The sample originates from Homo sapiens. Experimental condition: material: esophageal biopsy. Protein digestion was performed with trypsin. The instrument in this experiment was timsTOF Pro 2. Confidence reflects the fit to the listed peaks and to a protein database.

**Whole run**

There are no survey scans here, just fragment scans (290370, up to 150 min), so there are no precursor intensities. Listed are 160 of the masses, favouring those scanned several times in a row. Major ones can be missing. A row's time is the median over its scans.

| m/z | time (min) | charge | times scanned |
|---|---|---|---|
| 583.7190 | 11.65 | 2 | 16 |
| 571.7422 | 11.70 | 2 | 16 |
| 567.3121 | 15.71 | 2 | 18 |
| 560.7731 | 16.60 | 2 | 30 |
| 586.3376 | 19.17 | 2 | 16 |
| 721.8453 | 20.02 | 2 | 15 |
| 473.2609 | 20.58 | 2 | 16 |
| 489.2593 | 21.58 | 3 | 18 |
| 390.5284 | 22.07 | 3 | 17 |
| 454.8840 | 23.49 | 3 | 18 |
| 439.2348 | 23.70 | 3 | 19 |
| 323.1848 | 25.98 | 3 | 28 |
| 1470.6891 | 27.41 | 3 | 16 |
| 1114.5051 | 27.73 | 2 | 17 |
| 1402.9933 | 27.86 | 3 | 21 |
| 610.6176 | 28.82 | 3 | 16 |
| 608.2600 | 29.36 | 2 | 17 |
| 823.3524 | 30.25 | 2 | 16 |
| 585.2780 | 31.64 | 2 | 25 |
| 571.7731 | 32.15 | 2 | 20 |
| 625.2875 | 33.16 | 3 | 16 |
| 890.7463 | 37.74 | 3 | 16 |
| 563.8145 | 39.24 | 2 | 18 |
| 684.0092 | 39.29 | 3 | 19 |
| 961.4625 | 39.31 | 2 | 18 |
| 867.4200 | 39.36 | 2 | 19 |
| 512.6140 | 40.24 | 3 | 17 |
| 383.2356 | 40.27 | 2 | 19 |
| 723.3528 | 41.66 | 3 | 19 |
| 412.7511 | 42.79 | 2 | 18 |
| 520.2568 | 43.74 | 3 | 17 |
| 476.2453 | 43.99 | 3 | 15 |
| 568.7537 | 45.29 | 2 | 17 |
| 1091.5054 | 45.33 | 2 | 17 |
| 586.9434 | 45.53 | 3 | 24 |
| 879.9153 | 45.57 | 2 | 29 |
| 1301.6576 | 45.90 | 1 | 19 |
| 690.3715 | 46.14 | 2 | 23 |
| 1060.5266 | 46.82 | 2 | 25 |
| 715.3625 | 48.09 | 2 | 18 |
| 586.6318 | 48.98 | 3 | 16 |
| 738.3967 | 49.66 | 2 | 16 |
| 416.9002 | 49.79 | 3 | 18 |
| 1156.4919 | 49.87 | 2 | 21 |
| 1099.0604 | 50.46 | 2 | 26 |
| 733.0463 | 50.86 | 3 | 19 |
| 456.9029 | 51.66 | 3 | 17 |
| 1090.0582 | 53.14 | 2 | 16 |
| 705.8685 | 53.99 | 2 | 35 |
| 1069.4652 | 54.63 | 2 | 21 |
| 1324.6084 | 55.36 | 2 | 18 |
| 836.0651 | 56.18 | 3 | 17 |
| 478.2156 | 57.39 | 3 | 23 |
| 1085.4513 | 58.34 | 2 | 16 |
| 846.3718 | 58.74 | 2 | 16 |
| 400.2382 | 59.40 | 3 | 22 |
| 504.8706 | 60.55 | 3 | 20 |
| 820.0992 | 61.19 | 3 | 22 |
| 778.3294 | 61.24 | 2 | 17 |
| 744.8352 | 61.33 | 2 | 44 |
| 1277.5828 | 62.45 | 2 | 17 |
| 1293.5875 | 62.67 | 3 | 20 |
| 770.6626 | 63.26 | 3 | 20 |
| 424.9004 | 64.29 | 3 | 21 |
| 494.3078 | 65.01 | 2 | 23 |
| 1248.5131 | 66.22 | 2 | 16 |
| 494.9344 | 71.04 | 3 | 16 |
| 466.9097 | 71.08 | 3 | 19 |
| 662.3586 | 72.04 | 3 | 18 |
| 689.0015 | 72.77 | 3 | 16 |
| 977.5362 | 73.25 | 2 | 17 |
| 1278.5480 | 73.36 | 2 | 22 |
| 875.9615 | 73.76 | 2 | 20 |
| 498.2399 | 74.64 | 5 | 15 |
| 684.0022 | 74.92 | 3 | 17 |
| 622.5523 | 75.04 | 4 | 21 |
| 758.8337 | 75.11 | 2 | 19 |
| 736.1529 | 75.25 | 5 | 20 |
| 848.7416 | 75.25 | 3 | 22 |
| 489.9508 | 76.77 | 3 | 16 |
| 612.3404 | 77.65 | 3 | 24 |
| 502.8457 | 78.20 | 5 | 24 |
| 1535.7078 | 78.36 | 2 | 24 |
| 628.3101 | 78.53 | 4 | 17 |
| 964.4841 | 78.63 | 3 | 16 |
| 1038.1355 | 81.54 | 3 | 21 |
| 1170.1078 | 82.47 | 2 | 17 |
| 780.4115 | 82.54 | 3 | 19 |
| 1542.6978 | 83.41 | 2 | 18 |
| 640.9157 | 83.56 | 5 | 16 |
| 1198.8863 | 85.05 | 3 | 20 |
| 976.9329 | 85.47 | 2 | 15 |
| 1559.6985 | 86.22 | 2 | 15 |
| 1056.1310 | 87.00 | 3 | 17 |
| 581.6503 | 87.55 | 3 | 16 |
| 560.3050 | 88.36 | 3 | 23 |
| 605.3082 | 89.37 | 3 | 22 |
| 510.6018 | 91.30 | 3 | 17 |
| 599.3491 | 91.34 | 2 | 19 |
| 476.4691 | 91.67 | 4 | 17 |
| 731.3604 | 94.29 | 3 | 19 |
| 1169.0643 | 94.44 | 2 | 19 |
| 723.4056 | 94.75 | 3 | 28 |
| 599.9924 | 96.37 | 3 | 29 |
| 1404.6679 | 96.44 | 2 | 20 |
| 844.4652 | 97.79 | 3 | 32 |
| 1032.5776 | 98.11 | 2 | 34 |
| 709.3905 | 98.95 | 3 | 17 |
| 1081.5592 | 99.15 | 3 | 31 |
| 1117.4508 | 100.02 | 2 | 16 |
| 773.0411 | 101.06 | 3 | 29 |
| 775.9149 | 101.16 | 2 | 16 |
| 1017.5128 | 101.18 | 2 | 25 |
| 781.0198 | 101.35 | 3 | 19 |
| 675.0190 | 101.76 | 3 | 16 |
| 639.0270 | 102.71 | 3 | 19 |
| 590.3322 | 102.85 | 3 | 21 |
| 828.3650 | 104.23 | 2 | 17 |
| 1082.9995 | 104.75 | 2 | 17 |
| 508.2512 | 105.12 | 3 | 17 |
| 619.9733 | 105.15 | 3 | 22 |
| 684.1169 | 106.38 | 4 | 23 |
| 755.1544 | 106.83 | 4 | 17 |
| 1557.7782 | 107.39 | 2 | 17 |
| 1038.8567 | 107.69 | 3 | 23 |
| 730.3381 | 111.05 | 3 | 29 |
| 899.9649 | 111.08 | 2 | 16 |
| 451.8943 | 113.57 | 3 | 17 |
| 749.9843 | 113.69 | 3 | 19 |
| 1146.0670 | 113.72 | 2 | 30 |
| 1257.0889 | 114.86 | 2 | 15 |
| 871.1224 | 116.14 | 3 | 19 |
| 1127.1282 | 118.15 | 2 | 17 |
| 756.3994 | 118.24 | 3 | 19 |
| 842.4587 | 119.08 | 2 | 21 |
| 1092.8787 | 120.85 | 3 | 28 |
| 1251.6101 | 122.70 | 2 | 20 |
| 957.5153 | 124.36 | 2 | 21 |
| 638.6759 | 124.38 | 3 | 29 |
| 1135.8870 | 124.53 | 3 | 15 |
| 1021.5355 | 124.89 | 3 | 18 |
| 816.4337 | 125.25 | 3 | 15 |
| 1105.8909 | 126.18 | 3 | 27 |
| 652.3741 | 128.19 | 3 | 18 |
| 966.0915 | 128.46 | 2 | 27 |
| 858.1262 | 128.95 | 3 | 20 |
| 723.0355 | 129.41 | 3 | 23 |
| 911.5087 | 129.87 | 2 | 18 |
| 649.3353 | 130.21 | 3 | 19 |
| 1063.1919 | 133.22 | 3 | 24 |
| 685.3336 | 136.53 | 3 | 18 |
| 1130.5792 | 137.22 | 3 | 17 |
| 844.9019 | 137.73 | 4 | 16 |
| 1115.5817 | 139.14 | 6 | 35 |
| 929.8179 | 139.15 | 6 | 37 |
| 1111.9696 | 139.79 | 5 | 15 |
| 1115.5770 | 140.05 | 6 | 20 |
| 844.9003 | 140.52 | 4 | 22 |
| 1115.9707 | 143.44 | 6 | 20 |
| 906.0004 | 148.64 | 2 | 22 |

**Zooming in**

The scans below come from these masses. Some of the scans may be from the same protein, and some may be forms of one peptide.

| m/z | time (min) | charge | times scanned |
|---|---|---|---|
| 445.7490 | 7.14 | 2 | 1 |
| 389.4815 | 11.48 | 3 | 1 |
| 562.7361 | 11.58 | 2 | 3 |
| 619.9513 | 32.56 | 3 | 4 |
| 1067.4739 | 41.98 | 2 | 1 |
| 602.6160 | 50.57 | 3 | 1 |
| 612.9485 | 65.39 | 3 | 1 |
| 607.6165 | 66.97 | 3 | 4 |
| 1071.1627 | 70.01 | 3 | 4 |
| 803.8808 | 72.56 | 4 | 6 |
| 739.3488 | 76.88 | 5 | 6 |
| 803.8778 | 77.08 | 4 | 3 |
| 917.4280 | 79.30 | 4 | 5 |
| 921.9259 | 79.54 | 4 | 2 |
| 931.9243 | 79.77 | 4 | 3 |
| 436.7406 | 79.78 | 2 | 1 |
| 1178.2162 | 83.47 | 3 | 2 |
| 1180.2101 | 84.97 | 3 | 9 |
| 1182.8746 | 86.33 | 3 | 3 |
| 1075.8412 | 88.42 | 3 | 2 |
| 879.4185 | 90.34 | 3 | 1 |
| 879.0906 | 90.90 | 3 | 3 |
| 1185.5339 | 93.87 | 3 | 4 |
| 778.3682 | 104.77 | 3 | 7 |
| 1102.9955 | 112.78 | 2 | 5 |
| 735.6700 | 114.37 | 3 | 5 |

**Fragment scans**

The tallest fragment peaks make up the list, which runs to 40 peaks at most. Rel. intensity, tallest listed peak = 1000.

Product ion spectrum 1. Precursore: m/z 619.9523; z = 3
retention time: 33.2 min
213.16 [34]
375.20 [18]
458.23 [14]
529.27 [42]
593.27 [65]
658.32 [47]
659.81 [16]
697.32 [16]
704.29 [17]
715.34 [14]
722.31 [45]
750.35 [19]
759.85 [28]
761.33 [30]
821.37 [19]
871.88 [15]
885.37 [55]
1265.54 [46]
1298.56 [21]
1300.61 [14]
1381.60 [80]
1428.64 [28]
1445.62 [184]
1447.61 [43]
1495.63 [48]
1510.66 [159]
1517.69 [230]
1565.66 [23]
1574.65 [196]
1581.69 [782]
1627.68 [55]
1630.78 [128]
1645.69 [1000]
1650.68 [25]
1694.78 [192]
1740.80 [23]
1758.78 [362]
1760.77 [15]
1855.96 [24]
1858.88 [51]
Peak labels:
- y3, 375.20
- y5, 593.27
- y6, 722.31
- y7, 885.37
- y10, 1298.56
- y11, 1445.62
- y12, 1574.65
- y13, 1645.69
- y14, 1758.78
- b2, 213.16
- y4-CH4SO, 458.23
- y5-CH4SO, 529.27
- y6-CH4SO, 658.32
- y7-CH4SO, 821.37
- y11-CH4SO, 1381.60
- y12-CH4SO, 1510.66
- y13-CH4SO, 1581.69
- y13-H2O, 1627.68
- y14-CH4SO, 1694.78
- b11-H2O^2, 659.81
Candidate: VLAEM(ox)REQYEAM(ox)AER
P(correct): 99%
Could also be: none in contention
Protein: Keratin, type I cytoskeletal 13 (KRT13, P13646) (or a close relative), a common contaminant

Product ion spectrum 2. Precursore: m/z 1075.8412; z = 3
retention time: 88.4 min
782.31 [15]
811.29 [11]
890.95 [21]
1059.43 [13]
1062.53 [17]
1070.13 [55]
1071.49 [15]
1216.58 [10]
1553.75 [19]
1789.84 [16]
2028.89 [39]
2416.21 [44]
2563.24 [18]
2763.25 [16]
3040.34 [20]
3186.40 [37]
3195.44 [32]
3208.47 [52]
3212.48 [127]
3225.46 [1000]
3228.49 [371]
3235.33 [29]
Peak labels:
- y14, 1553.75
- y16^2, 890.95
- b21^2, 1216.58
- b24, 2763.25
- y22-H2O, 2416.21
- y23-H2O, 2563.24
Candidate: DAE(me)EWFHTKSAELNKEVSTNTAM(ox)IQTSK
P(correct): 10%
Could also be: DAEE(me)WFHTKSAELNKEVSTNTAM(ox)IQTSK, probability 10%; D(me)AEEWFHTKSAELNKEVSTNTAM(ox)IQTSK, probability 5%; DAEEWFHTKSAE(me)LNKEVSTNTAM(ox)IQTSK, probability 5%
Too few site-determining ions to place the modification firmly.
Protein: Keratin, type I cytoskeletal 13 (KRT13, P13646) (or a close relative), a common contaminant, if the peptide is right

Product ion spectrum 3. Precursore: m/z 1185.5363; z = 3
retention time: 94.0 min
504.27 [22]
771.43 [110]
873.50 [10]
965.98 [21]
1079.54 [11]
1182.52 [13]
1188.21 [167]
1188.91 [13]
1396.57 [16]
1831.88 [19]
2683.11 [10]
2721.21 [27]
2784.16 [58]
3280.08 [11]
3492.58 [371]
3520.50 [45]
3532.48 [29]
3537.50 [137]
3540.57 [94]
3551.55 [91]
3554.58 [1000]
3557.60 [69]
Peak labels:
- y4, 504.27
- y7, 771.43
- y17, 1831.88
- y18^2, 965.98
- y20^2, 1079.54
- b23, 2683.11
- b24, 2784.16
- precursor, 3554.58
Candidate: NHEEEMKEFSNQVVGQVNVEM(ox)DATPGIDLTR, carrying a sodium ion in place of a proton (+21.982 Da) at an undetermined site
P(correct): 40%
Could also be: none in contention
Protein: Keratin, type I cytoskeletal 13 (KRT13, P13646) (or a close relative), a common contaminant, if the peptide is right

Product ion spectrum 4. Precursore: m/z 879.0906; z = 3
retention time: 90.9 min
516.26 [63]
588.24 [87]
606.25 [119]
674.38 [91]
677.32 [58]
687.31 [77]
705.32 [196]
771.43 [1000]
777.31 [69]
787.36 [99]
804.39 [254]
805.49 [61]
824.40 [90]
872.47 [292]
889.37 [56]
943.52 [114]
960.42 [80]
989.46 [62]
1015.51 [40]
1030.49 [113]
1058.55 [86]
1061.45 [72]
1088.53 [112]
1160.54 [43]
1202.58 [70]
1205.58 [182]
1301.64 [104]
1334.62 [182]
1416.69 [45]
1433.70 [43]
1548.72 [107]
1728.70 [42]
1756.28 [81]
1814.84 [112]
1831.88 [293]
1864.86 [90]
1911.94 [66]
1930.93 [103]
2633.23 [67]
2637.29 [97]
Peak labels:
- y6, 674.38
- y7, 771.43
- y8, 872.47
- y9, 943.52
- y10, 1058.55
- y11, 1205.58
- y12, 1334.62
- y13, 1433.70
- y17, 1831.88
- y18, 1930.93
- y19^2, 1015.51
- b5, 606.25
- b6, 705.32
- b7, 804.39
- b9, 989.46
- b10, 1088.53
- b11, 1202.58
- b12, 1301.64
- b17, 1864.86
- y13-NH3, 1416.69
- y17-NH3, 1814.84
- b5-H2O, 588.24
- b6-H2O, 687.31
- b7-NH3, 787.36
- a6, 677.32
Candidate: EFSNQVVGQVNVEM(ox)DATPGIDLTR
P(correct): 99%
Could also be: none in contention
Protein: Keratin, type I cytoskeletal 13 (KRT13, P13646) (or a close relative), a common contaminant

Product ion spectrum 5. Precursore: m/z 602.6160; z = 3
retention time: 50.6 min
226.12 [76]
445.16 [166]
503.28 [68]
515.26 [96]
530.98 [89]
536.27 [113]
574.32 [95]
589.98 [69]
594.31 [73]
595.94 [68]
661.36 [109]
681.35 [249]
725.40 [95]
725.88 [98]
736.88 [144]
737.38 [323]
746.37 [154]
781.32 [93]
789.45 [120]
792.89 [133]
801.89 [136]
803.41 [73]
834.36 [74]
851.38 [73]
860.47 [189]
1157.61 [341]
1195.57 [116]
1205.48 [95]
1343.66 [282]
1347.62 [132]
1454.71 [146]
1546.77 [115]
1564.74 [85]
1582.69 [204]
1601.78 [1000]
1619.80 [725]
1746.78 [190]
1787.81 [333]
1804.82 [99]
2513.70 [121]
Peak labels:
- y4, 503.28
- y5, 574.32
- y6, 661.36
- y7, 789.45
- b4, 445.16
- y10-NH3, 1157.61
- y11-NH3, 1343.66
- y12-NH3^2, 736.88
- y13-NH3, 1601.78
- y12-NH3^2 iso1, 737.38
Candidate: DAEEWFHTKSAELNK picked at isotope +1
P(correct): 85%
Could also be: none in contention
Protein: Keratin, type I cytoskeletal 13 (KRT13, P13646) (or a close relative), a common contaminant

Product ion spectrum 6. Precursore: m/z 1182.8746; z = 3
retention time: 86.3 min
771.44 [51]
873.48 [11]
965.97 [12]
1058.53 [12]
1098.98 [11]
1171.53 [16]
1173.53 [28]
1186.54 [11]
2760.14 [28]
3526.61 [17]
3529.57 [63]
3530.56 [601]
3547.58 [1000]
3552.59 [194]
Peak labels:
- y7, 771.44
- y18^2, 965.97
- b20^2, 1171.53
Candidate: NHE(me)EEMKEFSNQVVGQVNVEM(ox)DATPGIDLTR
P(correct): 5%
Could also be: NHEE(me)EMKEFSNQVVGQVNVEM(ox)DATPGIDLTR, probability 5%; NHEEE(me)MKEFSNQVVGQVNVEM(ox)DATPGIDLTR, probability 5%; NHEEEMKE(me)FSNQVVGQVNVEM(ox)DATPGIDLTR, probability 5%
Too few site-determining ions to place the modification firmly.
Protein: Keratin, type I cytoskeletal 13 (KRT13, P13646) (or a close relative), a common contaminant, if the peptide is right

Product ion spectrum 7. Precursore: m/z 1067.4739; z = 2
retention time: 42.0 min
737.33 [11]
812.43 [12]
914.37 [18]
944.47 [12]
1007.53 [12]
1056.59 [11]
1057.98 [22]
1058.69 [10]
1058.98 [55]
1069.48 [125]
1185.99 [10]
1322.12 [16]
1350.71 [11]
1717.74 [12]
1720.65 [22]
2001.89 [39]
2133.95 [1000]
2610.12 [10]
Peak labels:
- y9, 944.47
- b7, 914.37
- b14, 1717.74
- b17, 2001.89
- precursor-NH3^2, 1058.98
- precursor, 2133.95
Candidate: NHEEEM(ox)KEFSNQVVGQVN
P(correct): 55%
Could also be: none in contention
Protein: Keratin, type I cytoskeletal 13 (KRT13, P13646) (or a close relative), a common contaminant, if the peptide is right

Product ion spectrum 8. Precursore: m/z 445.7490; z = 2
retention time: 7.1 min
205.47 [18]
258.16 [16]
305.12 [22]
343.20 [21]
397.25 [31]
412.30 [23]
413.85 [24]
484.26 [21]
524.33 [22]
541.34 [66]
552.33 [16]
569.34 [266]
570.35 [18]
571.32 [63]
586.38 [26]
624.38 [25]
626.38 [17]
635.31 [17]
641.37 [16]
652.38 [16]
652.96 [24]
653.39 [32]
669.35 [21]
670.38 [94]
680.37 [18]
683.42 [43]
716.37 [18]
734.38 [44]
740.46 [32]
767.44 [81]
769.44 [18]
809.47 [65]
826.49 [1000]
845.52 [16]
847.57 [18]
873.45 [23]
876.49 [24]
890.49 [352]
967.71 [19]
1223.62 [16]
Peak labels:
- y5, 635.31
- y6, 734.38
- b5, 569.34
- b6, 716.37
- y2-CH4SO, 258.16
- y2-NH3, 305.12
- y5-CH4SO, 571.32
- b6-CH4SO, 652.38
- a5, 541.34
- precursor, 890.49
Candidate: RVLAEM(ox)R
P(correct): 75%
Could also be: none in contention
Protein: Keratin, type I cytoskeletal 13 (KRT13, P13646) (or a close relative), a common contaminant, if the peptide is right

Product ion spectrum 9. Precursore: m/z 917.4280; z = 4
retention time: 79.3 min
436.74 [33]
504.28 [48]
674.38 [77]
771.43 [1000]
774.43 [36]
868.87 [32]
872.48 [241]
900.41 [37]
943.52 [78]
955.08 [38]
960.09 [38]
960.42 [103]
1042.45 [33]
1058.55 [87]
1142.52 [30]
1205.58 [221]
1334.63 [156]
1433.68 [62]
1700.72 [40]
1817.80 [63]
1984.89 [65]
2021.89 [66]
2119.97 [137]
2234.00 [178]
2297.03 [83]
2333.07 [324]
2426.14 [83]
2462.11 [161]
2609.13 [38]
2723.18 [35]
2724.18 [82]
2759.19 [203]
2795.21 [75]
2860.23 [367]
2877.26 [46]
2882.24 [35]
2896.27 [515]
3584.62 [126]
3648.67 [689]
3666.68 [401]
Peak labels:
- y4, 504.28
- y6, 674.38
- y7, 771.43
- y8, 872.48
- y8^2, 436.74
- y9, 943.52
- y10, 1058.55
- b22, 2609.13
- b23, 2724.18
- b24, 2795.21
- b25, 2896.27
- precursor, 3666.68
Candidate: KNHEEEMKEFSNQVVGQVNVEMDATPGIDLTR and a sodium ion in place of a proton (+21.982 Da), position not fixed by the fragments
P(correct): 40%
Could also be: none in contention
Protein: Keratin, type I cytoskeletal 13 (KRT13, P13646) (or a close relative), a common contaminant, if the peptide is right

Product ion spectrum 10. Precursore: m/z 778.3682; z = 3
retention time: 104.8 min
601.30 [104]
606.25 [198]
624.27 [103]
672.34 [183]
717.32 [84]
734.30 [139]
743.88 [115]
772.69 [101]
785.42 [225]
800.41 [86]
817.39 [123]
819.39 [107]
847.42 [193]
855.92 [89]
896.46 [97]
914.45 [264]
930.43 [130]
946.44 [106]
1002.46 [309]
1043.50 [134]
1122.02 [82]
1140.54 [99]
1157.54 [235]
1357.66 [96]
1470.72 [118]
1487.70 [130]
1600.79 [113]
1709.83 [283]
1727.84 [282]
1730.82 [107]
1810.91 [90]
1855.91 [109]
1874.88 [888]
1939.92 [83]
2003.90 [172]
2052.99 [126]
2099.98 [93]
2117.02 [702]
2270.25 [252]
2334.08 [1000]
Peak labels:
- y4, 601.30
- y5, 672.34
- y6, 785.42
- y7, 914.45
- y8, 1043.50
- y9, 1157.54
- y11, 1357.66
- y13^2, 800.41
- y14, 1727.84
- y15, 1874.88
- y16, 2003.90
- y16^2, 1002.46
- y17, 2117.02
- b5, 606.25
- b6, 734.30
- y7-H2O, 896.46
- y9-NH3, 1140.54
- y14-H2O, 1709.83
- y14-NH3^2, 855.92
- y16-CH4SO, 1939.92
- y17-NH3, 2099.98
- precursor-NH3^3, 772.69
Candidate: TDLEM(ox)QIESLNEELAYM(diox)KK
P(correct): 85%
Could also be: none in contention
Protein: Keratin, type I cytoskeletal 13 (KRT13, P13646) (or a close relative), a common contaminant

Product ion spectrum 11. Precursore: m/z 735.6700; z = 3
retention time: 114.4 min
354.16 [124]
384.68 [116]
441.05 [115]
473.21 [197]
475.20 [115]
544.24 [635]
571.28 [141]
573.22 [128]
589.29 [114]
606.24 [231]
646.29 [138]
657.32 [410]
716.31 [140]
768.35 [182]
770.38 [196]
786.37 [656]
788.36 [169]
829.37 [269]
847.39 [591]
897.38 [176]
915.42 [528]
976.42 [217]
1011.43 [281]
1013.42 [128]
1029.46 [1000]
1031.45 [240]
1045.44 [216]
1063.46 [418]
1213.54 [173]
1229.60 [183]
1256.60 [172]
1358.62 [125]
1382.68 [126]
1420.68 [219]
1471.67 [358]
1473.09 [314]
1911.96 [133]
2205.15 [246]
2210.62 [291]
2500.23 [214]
Against scan 10, the neutral mass is about 128.09 Da lighter. The peaks in common include that scan's b5. Shifted by that mass: that scan's y4 to 473.21 (y3 here), y5 to 544.24 (y4 here), y6 to 657.32 (y5 here), y7 to 786.37 (y6 here), y8 to 915.42 (y7 here).
Peak labels:
- y3, 473.21
- y4, 544.24
- y5, 657.32
- y6, 786.37
- y7, 915.42
- y8, 1029.46
- y11, 1358.62
- y12, 1471.67
- b5, 606.24
- b7, 847.39
- b8, 976.42
- b9, 1063.46
- y6-H2O, 768.35
- y6-H2O^2, 384.68
- y8-H2O, 1011.43
- b7-H2O, 829.37
- b9-H2O, 1045.44
Candidate: TDLEM(ox)QIESLNEELAYM(diox)K
P(correct): 90%
Could also be: none in contention
Protein: Keratin, type I cytoskeletal 13 (KRT13, P13646) (or a close relative), a common contaminant

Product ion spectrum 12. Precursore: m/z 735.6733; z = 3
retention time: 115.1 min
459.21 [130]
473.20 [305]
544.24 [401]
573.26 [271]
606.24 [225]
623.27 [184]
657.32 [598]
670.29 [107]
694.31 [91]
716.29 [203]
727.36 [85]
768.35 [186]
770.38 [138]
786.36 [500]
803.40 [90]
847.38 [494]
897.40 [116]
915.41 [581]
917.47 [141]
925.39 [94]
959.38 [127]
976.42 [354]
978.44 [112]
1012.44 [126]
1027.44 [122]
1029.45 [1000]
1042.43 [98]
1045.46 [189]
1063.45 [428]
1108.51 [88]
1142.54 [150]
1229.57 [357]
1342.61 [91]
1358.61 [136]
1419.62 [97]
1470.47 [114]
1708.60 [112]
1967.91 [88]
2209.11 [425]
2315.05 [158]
The same precursor as scan 11. Recurring here: that scan's b9, y3, y4, y5, y6, y7, y8 and y11.
Peak labels:
- y3, 473.20
- y4, 544.24
- y5, 657.32
- y6, 786.36
- y7, 915.41
- y8, 1029.45
- y9, 1142.54
- y10, 1229.57
- y11, 1358.61
- b5, 606.24
- b7, 847.38
- b8, 976.42
- b9, 1063.45
- b12, 1419.62
- y6-H2O, 768.35
- y7-H2O, 897.40
- b6-H2O, 716.29
Candidate: TDLEM(ox)QIESLNEELAYM(diox)K
P(correct): 90%
Could also be: none in contention
Protein: Keratin, type I cytoskeletal 13 (KRT13, P13646) (or a close relative), a common contaminant

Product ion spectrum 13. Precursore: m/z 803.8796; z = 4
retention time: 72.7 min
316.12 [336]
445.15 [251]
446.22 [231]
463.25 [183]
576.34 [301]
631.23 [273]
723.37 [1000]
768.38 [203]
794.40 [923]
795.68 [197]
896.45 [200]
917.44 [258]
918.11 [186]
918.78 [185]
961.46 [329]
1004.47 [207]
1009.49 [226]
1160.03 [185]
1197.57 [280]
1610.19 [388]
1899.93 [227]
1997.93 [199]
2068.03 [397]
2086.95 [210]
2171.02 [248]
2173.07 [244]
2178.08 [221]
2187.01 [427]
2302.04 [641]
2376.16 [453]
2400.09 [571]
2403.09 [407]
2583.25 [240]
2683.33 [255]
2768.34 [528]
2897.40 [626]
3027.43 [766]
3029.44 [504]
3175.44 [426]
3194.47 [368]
Peak labels:
- y4, 463.25
- y5, 576.34
- y6, 723.37
- y7, 794.40
- y9, 1009.49
- y11, 1197.57
- y24, 2768.34
- y25, 2897.40
- b3, 316.12
- b4, 445.15
- b5, 631.23
- y4-NH3, 446.22
- y14-H2O^2, 768.38
- b17-H2O, 1997.93
- b19-NH3, 2187.01
Candidate: DAEEWFHTKSAELN(deam)KEVSTNTAM(ox)IQTSK
P(correct): 50%
Could also be: DAEEWFHTKSAELNKEVSTNTAM(ox)IQTSK picked at isotope +1, probability 25%
The extra dalton could be deamidation or an isotope peak.
Protein: Keratin, type I cytoskeletal 13 (KRT13, P13646) (or a close relative), a common contaminant, if the peptide is right

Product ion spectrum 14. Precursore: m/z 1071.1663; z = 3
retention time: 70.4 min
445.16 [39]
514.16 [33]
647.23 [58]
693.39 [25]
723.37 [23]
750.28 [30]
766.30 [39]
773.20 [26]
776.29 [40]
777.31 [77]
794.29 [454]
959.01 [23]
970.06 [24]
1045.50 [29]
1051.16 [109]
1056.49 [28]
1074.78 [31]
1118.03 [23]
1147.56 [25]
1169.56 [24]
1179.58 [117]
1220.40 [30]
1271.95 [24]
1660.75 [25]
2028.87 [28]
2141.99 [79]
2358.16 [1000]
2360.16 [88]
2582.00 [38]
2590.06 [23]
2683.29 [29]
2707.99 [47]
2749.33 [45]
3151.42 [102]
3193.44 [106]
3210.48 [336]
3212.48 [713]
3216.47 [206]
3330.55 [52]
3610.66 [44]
Peak labels: no assignments
Candidate: no reliable match

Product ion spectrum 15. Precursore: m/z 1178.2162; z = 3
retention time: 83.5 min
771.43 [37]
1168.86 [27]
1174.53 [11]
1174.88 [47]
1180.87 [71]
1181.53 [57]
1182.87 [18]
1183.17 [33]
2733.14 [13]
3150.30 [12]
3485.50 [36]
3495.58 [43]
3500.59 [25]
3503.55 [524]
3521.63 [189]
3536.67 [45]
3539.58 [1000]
Peak labels:
- y7, 771.43
Candidate: NHEEEMKEFSNQVVGQVNVEM(ox)DATPGIDLTR
P(correct): 40%
Could also be: NHEEEM(ox)KEFSNQVVGQVNVEMDATPGIDLTR, probability 15%
Too few site-determining ions to place the modification firmly.
Protein: Keratin, type I cytoskeletal 13 (KRT13, P13646) (or a close relative), a common contaminant, if the peptide is right

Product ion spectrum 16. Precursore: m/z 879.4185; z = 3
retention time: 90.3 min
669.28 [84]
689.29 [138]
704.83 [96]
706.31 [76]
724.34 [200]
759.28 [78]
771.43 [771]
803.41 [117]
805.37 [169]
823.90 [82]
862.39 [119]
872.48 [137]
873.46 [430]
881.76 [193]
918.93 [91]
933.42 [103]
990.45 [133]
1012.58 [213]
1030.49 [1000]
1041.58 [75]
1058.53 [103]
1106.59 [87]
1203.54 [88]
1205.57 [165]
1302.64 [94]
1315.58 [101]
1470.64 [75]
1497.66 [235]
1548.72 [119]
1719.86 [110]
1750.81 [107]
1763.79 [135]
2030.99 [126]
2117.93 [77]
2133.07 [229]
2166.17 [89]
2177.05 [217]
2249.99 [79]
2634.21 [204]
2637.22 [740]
Against scan 4, this peptide measures about 0.98 Da heavier. The peaks in common include scan 4's y7, y8, y10 and y11. Moved by the same mass: scan 4's b7 to 805.37, b9 to 990.45.
Peak labels:
- y7, 771.43
- y8, 872.48
- y10, 1058.53
- y11, 1205.57
- y15^2, 823.90
- b7, 805.37
- b8, 862.39
- b9, 990.45
Candidate: EFSN(deam)QVVGQVNVEM(ox)DATPGIDLTR
P(correct): 65%
Could also be: EFSNQ(deam)VVGQVNVEM(ox)DATPGIDLTR, probability 20%
Too few site-determining ions to place the modification firmly.
Protein: Keratin, type I cytoskeletal 13 (KRT13, P13646) (or a close relative), a common contaminant

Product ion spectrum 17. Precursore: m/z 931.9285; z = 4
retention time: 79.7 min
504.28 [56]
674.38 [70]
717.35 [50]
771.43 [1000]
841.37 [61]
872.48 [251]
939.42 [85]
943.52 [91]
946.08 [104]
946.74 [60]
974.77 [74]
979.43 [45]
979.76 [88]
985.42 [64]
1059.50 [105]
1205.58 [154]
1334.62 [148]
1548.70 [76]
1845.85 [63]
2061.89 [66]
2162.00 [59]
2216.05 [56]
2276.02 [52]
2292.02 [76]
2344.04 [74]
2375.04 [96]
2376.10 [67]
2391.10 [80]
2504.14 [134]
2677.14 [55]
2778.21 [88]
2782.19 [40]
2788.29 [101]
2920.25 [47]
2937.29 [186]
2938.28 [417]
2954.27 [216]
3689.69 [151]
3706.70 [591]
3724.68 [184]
Peak labels:
- y4, 504.28
- y6, 674.38
- y7, 771.43
- y8, 872.48
- y9, 943.52
- b23, 2782.19
- b25, 2954.27
- b25^3, 985.42
- precursor, 3724.68
Candidate: KNHEEEMKEFS(ph)NQVVGQVNVEMDATPGIDLTR
P(correct): 35%
Could also be: none in contention
Protein: Keratin, type I cytoskeletal 13 (KRT13, P13646) (or a close relative), a common contaminant, if the peptide is right

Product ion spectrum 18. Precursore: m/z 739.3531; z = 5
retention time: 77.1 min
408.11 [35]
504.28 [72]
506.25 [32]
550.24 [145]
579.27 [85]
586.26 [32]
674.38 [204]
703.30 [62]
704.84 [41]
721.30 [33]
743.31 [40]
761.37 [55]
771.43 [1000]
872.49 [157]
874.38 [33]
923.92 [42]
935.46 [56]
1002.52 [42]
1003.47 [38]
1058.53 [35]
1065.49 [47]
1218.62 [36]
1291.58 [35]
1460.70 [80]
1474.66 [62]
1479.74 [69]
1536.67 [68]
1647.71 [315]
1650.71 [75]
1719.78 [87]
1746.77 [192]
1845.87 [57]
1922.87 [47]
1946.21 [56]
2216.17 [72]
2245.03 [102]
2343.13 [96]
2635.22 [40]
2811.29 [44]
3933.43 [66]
Peak labels:
- y4, 504.28
- y6, 674.38
- y7, 771.43
- y8, 872.49
- y10, 1058.53
- b9^2, 586.26
- b11^2, 703.30
- b13, 1647.71
- b14, 1746.77
- b15, 1845.87
- b18^2, 1065.49
- b20, 2343.13
- b22, 2635.22
Candidate: KNHEEEM(ox)KEFSNQVVGQVNVEM(diox)DATPGIDLTR
P(correct): 35%
Could also be: none in contention
Protein: Keratin, type I cytoskeletal 13 (KRT13, P13646) (or a close relative), a common contaminant, if the peptide is right

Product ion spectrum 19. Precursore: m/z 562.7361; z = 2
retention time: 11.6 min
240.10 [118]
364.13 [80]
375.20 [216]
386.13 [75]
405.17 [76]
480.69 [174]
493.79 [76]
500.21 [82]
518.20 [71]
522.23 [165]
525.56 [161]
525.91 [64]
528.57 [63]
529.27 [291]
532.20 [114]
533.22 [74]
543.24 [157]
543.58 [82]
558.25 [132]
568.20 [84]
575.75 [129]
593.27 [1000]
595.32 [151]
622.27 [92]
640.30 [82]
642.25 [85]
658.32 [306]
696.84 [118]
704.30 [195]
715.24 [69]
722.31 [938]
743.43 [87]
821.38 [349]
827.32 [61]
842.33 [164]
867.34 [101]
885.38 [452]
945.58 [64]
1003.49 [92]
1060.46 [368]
Compared with scan 1, this peptide measures about 733.38 Da lighter. The peaks in common include that scan's y3, y5, y6 and y7.
Peak labels:
- y3, 375.20
- y4, 522.23
- y5, 593.27
- y6, 722.31
- y7, 885.38
- b2, 240.10
- b4, 532.20
- y5-CH4SO, 529.27
- y6-CH4SO, 658.32
- y6-H2O, 704.30
- y7-CH4SO, 821.38
- b3-NH3, 386.13
Candidate: (pyro)-EQYEAM(ox)AER
P(correct): 70%
Could also be: none in contention
Protein: Keratin, type I cytoskeletal 13 (KRT13, P13646) (or a close relative), a common contaminant, if the peptide is right

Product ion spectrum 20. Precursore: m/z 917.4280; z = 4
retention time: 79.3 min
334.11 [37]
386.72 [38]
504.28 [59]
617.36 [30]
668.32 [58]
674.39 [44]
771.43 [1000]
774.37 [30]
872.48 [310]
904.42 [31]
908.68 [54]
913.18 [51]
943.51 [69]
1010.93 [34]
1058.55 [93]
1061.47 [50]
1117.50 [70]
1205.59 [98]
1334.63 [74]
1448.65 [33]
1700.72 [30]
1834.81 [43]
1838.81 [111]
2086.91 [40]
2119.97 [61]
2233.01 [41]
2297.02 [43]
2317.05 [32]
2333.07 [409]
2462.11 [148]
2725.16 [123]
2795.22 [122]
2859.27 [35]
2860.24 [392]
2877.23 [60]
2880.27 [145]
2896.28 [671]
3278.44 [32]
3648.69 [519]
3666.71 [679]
Peak labels:
- y4, 504.28
- y5, 617.36
- y6, 674.39
- y7, 771.43
- y8, 872.48
- y9, 943.51
- y10, 1058.55
- b24, 2795.22
- b25, 2896.28
- b25^2, 1448.65
- b29, 3278.44
- b15-NH3, 1834.81
- b19-NH3, 2233.01
- precursor-NH3^4, 913.18
- precursor, 3666.71
Candidate: KNHEEEMKEFSNQVVGQVNVEMDATPGIDLTR + a sodium ion in place of a proton (+21.982 Da) (site open)
P(correct): 40%
Could also be: none in contention
Protein: Keratin, type I cytoskeletal 13 (KRT13, P13646) (or a close relative), a common contaminant, if the peptide is right

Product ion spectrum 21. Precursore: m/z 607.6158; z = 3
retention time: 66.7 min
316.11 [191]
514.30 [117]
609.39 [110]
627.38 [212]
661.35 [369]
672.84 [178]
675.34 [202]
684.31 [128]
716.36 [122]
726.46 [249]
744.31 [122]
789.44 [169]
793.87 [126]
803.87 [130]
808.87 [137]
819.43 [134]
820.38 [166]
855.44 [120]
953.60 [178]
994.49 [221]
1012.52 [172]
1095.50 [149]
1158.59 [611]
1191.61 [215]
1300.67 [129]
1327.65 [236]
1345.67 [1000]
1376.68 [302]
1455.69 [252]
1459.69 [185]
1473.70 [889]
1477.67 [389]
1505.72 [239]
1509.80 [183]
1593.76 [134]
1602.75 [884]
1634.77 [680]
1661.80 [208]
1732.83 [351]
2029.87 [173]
Peak labels:
- y6, 661.35
- y7, 789.44
- y11, 1376.68
- y12, 1505.72
- y13, 1634.77
- b3, 316.11
- y13-H2O^2, 808.87
Candidate: DAEEW(ox)FHTKSAELNK
P(correct): 35%
Could also be: none in contention
Protein: Keratin, type I cytoskeletal 13 (KRT13, P13646) (or a close relative), a common contaminant, if the peptide is right

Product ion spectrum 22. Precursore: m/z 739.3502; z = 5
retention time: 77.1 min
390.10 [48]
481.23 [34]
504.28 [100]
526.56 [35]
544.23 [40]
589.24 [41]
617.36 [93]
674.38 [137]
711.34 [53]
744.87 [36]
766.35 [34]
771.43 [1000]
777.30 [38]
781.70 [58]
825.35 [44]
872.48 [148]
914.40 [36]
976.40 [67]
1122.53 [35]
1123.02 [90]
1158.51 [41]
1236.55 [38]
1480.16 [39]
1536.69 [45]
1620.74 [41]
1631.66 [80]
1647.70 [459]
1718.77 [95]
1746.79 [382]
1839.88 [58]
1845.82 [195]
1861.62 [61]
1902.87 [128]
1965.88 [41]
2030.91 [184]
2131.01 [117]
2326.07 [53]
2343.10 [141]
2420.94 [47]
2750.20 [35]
Peak labels:
- y4, 504.28
- y5, 617.36
- y6, 674.38
- y7, 771.43
- y8, 872.48
- b13, 1647.70
- b14, 1746.79
- b15, 1845.82
- b16, 1902.87
- b17, 2030.91
- b19^2, 1122.53
- b20, 2343.10
- b20^3, 781.70
- b21^2, 1236.55
- b23, 2750.20
- b20-NH3, 2326.07
Candidate: KNHEEEM(ox)KEFSNQVVGQVNVEM(diox)DATPGIDLTR
P(correct): 35%
Could also be: none in contention
Protein: Keratin, type I cytoskeletal 13 (KRT13, P13646) (or a close relative), a common contaminant, if the peptide is right

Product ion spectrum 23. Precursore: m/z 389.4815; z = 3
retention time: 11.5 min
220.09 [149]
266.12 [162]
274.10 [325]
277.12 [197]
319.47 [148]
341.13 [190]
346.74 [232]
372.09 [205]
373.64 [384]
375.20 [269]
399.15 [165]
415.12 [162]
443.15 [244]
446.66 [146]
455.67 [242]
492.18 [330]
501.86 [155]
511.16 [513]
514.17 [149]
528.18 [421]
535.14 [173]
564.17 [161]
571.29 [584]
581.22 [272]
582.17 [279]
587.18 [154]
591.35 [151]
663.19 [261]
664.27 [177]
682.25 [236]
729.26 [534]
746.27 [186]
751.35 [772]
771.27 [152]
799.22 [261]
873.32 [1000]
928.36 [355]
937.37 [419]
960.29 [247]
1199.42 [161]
Peak labels: no assignments
Candidate: not identified

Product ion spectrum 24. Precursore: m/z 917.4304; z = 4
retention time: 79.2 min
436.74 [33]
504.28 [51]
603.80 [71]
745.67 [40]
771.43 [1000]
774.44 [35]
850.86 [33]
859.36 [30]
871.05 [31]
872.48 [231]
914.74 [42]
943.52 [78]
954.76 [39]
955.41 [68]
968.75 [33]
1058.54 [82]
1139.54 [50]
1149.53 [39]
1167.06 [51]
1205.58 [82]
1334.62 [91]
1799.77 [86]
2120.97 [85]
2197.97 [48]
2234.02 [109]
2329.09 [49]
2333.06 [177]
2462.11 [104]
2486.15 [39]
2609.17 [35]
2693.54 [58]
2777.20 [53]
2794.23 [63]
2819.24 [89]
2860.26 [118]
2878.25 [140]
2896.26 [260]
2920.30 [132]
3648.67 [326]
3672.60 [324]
Peak labels:
- y4, 504.28
- y7, 771.43
- y8, 872.48
- y8^2, 436.74
- y9, 943.52
- y10, 1058.54
- y21^2, 1139.54
- b22, 2609.17
- b25, 2896.26
- b24-H2O, 2777.20
- b25-H2O, 2878.25
Candidate: KNHEEEMKEFSNQVVGQVNVEMDATPGIDLTR and a sodium ion in place of a proton (+21.982 Da), position not fixed by the fragments
P(correct): 40%
Could also be: none in contention
Protein: Keratin, type I cytoskeletal 13 (KRT13, P13646) (or a close relative), a common contaminant, if the peptide is right

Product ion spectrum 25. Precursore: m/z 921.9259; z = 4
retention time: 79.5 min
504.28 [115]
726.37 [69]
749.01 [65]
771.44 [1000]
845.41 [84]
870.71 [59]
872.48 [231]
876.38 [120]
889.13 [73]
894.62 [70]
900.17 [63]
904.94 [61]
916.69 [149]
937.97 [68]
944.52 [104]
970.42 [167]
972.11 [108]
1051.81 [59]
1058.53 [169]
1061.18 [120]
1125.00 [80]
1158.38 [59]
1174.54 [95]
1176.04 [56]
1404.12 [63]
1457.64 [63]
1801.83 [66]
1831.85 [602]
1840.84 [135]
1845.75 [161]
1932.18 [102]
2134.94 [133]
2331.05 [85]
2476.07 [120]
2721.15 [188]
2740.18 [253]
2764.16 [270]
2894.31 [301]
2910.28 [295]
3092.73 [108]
Peak labels:
- y4, 504.28
- y7, 771.44
- y8, 872.48
- y10, 1058.53
- b20^2, 1176.04
- b22^3, 876.38
- b25^2, 1457.64
- b25^3, 972.11
Candidate: KNHEEEMKEFSNQVVGQVNVEM(ox)DATPGIDLTR plus an aluminium ion in place of three protons (+23.958 Da), site not determined
P(correct): 35%
Could also be: none in contention
Protein: Keratin, type I cytoskeletal 13 (KRT13, P13646) (or a close relative), a common contaminant, if the peptide is right

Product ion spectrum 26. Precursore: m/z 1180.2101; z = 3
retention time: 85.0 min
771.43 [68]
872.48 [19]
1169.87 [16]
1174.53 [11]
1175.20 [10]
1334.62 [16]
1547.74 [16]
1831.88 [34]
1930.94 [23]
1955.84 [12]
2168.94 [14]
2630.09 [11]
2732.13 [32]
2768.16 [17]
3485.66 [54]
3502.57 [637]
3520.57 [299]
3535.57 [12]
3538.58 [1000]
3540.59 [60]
Peak labels:
- y7, 771.43
- y8, 872.48
- b24, 2768.16
- precursor-NH3^3, 1174.53
Candidate: NHEEEMKEFSNQVVGQVNVEMDATPGIDLTR, carrying a sodium ion in place of a proton (+21.982 Da) at an undetermined site
P(correct): 40%
Could also be: none in contention
Protein: Keratin, type I cytoskeletal 13 (KRT13, P13646) (or a close relative), a common contaminant, if the peptide is right

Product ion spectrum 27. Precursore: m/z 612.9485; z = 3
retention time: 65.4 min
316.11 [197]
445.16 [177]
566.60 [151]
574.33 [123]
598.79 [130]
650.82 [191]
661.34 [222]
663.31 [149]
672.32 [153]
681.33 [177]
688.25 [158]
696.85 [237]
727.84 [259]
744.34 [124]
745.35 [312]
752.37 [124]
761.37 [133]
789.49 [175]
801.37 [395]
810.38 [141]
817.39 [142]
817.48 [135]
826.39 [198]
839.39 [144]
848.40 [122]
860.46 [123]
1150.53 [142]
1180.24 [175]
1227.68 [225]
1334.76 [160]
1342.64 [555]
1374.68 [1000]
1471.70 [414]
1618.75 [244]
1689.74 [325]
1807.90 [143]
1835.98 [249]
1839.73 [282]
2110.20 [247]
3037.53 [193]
Peak labels:
- y5, 574.33
- y6, 661.34
- y11^2, 696.85
- y12^2, 761.37
- b3, 316.11
- b4, 445.16
- y11-H2O, 1374.68
- y12-H2O^2, 752.37
- y13-NH3^2, 817.39
Candidate: DAEEW(diox)FHTKSAELNK
P(correct): 35%
Could also be: none in contention
Protein: Keratin, type I cytoskeletal 13 (KRT13, P13646) (or a close relative), a common contaminant, if the peptide is right

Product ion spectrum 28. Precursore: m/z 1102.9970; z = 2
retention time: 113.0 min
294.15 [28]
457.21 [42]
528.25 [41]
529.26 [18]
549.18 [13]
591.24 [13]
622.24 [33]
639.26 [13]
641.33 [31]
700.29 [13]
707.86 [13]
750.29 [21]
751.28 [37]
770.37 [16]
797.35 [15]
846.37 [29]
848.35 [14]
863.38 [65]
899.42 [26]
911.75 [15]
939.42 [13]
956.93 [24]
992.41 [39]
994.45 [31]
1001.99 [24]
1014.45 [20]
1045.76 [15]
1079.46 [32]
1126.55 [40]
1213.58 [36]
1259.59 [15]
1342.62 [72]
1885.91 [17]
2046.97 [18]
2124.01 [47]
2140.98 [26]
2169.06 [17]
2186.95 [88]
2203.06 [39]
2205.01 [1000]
Peak labels:
- y2, 294.15
- y3, 457.21
- y4, 528.25
- y5, 641.33
- y6, 770.37
- y7, 899.42
- y9, 1126.55
- y10, 1213.58
- y11, 1342.62
- b5, 622.24
- b6, 750.29
- b7, 863.38
- b8, 992.41
- b9, 1079.46
Candidate: TDLEM(diox)QIESLNEELAYM(ox)K
P(correct): 85%
Could also be: none in contention
Protein: Keratin, type I cytoskeletal 13 (KRT13, P13646) (or a close relative), a common contaminant

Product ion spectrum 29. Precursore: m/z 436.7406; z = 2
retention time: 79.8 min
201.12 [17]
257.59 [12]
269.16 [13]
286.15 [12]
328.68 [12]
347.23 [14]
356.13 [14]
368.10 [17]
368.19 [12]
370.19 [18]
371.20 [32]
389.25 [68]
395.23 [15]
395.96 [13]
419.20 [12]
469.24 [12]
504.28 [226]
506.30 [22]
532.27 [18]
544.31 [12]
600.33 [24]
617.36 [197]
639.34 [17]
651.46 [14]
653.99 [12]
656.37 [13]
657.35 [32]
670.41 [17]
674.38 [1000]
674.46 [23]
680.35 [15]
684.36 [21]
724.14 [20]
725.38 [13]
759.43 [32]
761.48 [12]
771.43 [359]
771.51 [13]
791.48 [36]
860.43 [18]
Peak labels:
- y3, 389.25
- y4, 504.28
- y5, 617.36
- y6, 674.38
- y7, 771.43
- y5-NH3, 600.33
- y6-H2O, 656.37
- y6-NH3, 657.35
- y6-H2O^2, 328.68
- b7-H2O, 680.35
Candidate: TPGIDLTR
P(correct): 99%
Could also be: none in contention
Protein: Keratin, type I cytoskeletal 13 (KRT13, P13646) (or a close relative), a common contaminant

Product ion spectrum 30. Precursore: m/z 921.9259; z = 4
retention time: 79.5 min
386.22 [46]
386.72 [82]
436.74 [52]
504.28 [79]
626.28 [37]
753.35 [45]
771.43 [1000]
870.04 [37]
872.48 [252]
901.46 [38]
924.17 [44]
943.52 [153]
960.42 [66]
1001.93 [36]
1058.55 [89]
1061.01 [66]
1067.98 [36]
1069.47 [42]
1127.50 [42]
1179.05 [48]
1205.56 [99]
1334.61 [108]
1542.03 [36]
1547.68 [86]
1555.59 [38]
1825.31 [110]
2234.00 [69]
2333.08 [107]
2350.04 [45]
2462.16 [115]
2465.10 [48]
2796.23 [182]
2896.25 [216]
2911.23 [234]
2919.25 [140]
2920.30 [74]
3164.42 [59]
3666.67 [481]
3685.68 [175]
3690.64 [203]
Peak labels:
- y4, 504.28
- y7, 771.43
- y7^2, 386.22
- y8, 872.48
- y8^2, 436.74
- y9, 943.52
- y10, 1058.55
- y12, 1334.61
- b18^2, 1069.47
- b19-H2O, 2234.00
- b25-H2O, 2896.25
Candidate: KNHEEEMKEFSNQVVGQVNVEM(ox)DATPGIDLTR plus an aluminium ion in place of three protons (+23.958 Da), site not determined
P(correct): 40%
Could also be: none in contention
Protein: Keratin, type I cytoskeletal 13 (KRT13, P13646) (or a close relative), a common contaminant, if the peptide is right

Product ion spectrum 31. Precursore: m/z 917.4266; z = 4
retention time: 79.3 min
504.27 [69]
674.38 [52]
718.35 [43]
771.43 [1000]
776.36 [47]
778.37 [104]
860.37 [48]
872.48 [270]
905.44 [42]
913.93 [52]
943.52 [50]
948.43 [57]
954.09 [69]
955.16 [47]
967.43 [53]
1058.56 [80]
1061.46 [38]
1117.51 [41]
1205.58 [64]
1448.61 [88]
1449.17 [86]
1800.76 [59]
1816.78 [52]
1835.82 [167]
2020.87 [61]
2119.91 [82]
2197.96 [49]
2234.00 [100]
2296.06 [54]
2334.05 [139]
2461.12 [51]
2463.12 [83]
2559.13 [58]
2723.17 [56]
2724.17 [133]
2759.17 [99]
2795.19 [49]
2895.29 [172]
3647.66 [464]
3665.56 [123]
Peak labels:
- y4, 504.27
- y6, 674.38
- y7, 771.43
- y8, 872.48
- y9, 943.52
- y10, 1058.56
- b23, 2724.17
- b24, 2795.19
- b21-NH3, 2461.12
Candidate: KNHEEEMKEFSNQVVGQVNVEMDATPGIDLTR + a sodium ion in place of a proton (+21.982 Da) (site open)
P(correct): 40%
Could also be: none in contention
Protein: Keratin, type I cytoskeletal 13 (KRT13, P13646) (or a close relative), a common contaminant, if the peptide is right

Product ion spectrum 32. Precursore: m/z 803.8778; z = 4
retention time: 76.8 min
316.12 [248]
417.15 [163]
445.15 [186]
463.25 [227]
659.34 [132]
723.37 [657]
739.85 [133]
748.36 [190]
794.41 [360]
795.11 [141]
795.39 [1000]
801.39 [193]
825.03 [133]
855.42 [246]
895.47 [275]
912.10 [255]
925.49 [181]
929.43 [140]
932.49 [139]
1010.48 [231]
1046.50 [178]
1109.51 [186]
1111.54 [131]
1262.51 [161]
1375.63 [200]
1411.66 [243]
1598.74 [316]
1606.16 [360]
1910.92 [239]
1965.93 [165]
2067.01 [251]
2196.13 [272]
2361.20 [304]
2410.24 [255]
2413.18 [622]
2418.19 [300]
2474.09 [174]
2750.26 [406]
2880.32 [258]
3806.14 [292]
Peak labels:
- y4, 463.25
- y6, 723.37
- y7, 794.41
- y8, 895.47
- y9, 1010.48
- y10, 1111.54
- y17, 1910.92
- b3, 316.12
- b4, 445.15
- b24, 2750.26
- b24^2, 1375.63
- y22-NH3, 2418.19
- y25-NH3, 2880.32
Candidate: DAEEWFHTKSAELNKEVSTN(deam)TAM(ox)IQTSK
P(correct): 85%
Could also be: none in contention
Protein: Keratin, type I cytoskeletal 13 (KRT13, P13646) (or a close relative), a common contaminant

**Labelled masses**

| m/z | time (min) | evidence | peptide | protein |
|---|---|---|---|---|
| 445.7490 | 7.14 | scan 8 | RVLAEM(ox)R (uncertain) | KRT13 (or a close relative), a contaminant, if the peptide is right |
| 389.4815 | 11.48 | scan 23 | unassigned | - |
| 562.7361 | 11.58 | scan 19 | (pyro)-EQYEAM(ox)AER (uncertain) | KRT13 (or a close relative), a contaminant, if the peptide is right |
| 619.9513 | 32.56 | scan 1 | VLAEM(ox)REQYEAM(ox)AER | KRT13 (or a close relative), a contaminant |
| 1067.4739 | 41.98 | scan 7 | NHEEEM(ox)KEFSNQVVGQVN (uncertain) | KRT13 (or a close relative), a contaminant, if the peptide is right |
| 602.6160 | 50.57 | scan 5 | DAEEWFHTKSAELNK picked at isotope +1 | KRT13 (or a close relative), a contaminant |
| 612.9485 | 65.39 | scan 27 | DAEEW(diox)FHTKSAELNK (only a guess) | KRT13 (or a close relative), a contaminant, if the peptide is right |
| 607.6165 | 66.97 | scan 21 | DAEEW(ox)FHTKSAELNK (only a guess) | KRT13 (or a close relative), a contaminant, if the peptide is right |
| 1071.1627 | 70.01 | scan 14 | unassigned | - |
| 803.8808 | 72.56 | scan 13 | DAEEWFHTKSAELN(deam)KEVSTNTAM(ox)IQTSK (only a guess) | KRT13 (or a close relative), a contaminant, if the peptide is right |
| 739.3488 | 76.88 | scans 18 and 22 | KNHEEEM(ox)KEFSNQVVGQVNVEM(diox)DATPGIDLTR (only a guess) | KRT13 (or a close relative), a contaminant, if the peptide is right |
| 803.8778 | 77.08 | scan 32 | DAEEWFHTKSAELNKEVSTN(deam)TAM(ox)IQTSK | KRT13 (or a close relative), a contaminant |
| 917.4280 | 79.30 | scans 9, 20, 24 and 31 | KNHEEEMKEFSNQVVGQVNVEMDATPGIDLTR and a sodium ion in place of a proton (+21.982 Da), position not fixed by the fragments (only a guess) | KRT13 (or a close relative), a contaminant, if the peptide is right |
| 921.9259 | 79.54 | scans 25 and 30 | KNHEEEMKEFSNQVVGQVNVEM(ox)DATPGIDLTR with an aluminium ion in place of three protons (+23.958 Da) (unlocalised) (only a guess) | KRT13 (or a close relative), a contaminant, if the peptide is right |
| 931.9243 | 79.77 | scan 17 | KNHEEEMKEFS(ph)NQVVGQVNVEMDATPGIDLTR (only a guess) | KRT13 (or a close relative), a contaminant, if the peptide is right |
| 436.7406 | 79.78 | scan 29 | TPGIDLTR | KRT13 (or a close relative), a contaminant |
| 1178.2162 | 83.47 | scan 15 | NHEEEMKEFSNQVVGQVNVEM(ox)DATPGIDLTR (only a guess) | KRT13 (or a close relative), a contaminant, if the peptide is right |
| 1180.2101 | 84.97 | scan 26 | NHEEEMKEFSNQVVGQVNVEMDATPGIDLTR + a sodium ion in place of a proton (+21.982 Da) (site open) (only a guess) | KRT13 (or a close relative), a contaminant, if the peptide is right |
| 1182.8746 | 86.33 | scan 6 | NHE(me)EEMKEFSNQVVGQVNVEM(ox)DATPGIDLTR (only a guess) | KRT13 (or a close relative), a contaminant, if the peptide is right |
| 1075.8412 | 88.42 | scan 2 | DAE(me)EWFHTKSAELNKEVSTNTAM(ox)IQTSK (only a guess) | KRT13 (or a close relative), a contaminant, if the peptide is right |
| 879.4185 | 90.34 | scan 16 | EFSN(deam)QVVGQVNVEM(ox)DATPGIDLTR (site uncertain) | KRT13 (or a close relative), a contaminant |
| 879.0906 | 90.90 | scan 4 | EFSNQVVGQVNVEM(ox)DATPGIDLTR | KRT13 (or a close relative), a contaminant |
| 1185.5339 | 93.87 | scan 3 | NHEEEMKEFSNQVVGQVNVEM(ox)DATPGIDLTR with a sodium ion in place of a proton (+21.982 Da); the site is not settled (only a guess) | KRT13 (or a close relative), a contaminant, if the peptide is right |
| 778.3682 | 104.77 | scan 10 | TDLEM(ox)QIESLNEELAYM(diox)KK | KRT13 (or a close relative), a contaminant |
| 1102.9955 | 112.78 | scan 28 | TDLEM(diox)QIESLNEELAYM(ox)K | KRT13 (or a close relative), a contaminant |
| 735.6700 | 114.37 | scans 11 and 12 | TDLEM(ox)QIESLNEELAYM(diox)K | KRT13 (or a close relative), a contaminant |

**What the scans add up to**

- Scans 1, 4, 5, 10, 11, 12, 16, 28, 29 and 32: 7 peptides of Keratin, type I cytoskeletal 13 (KRT13, P13646), a common contaminant. These scans cover residues 223-241, 249-287 and 291-318 of its 458 residues. 2 of the peptides could also come from a close relative. Scans 2, 3, 6, 7, 8, 9, 13, 15, 17, 18, 19, 20, 21, 22, 24, 25, 26, 27, 30 and 31 may belong here too.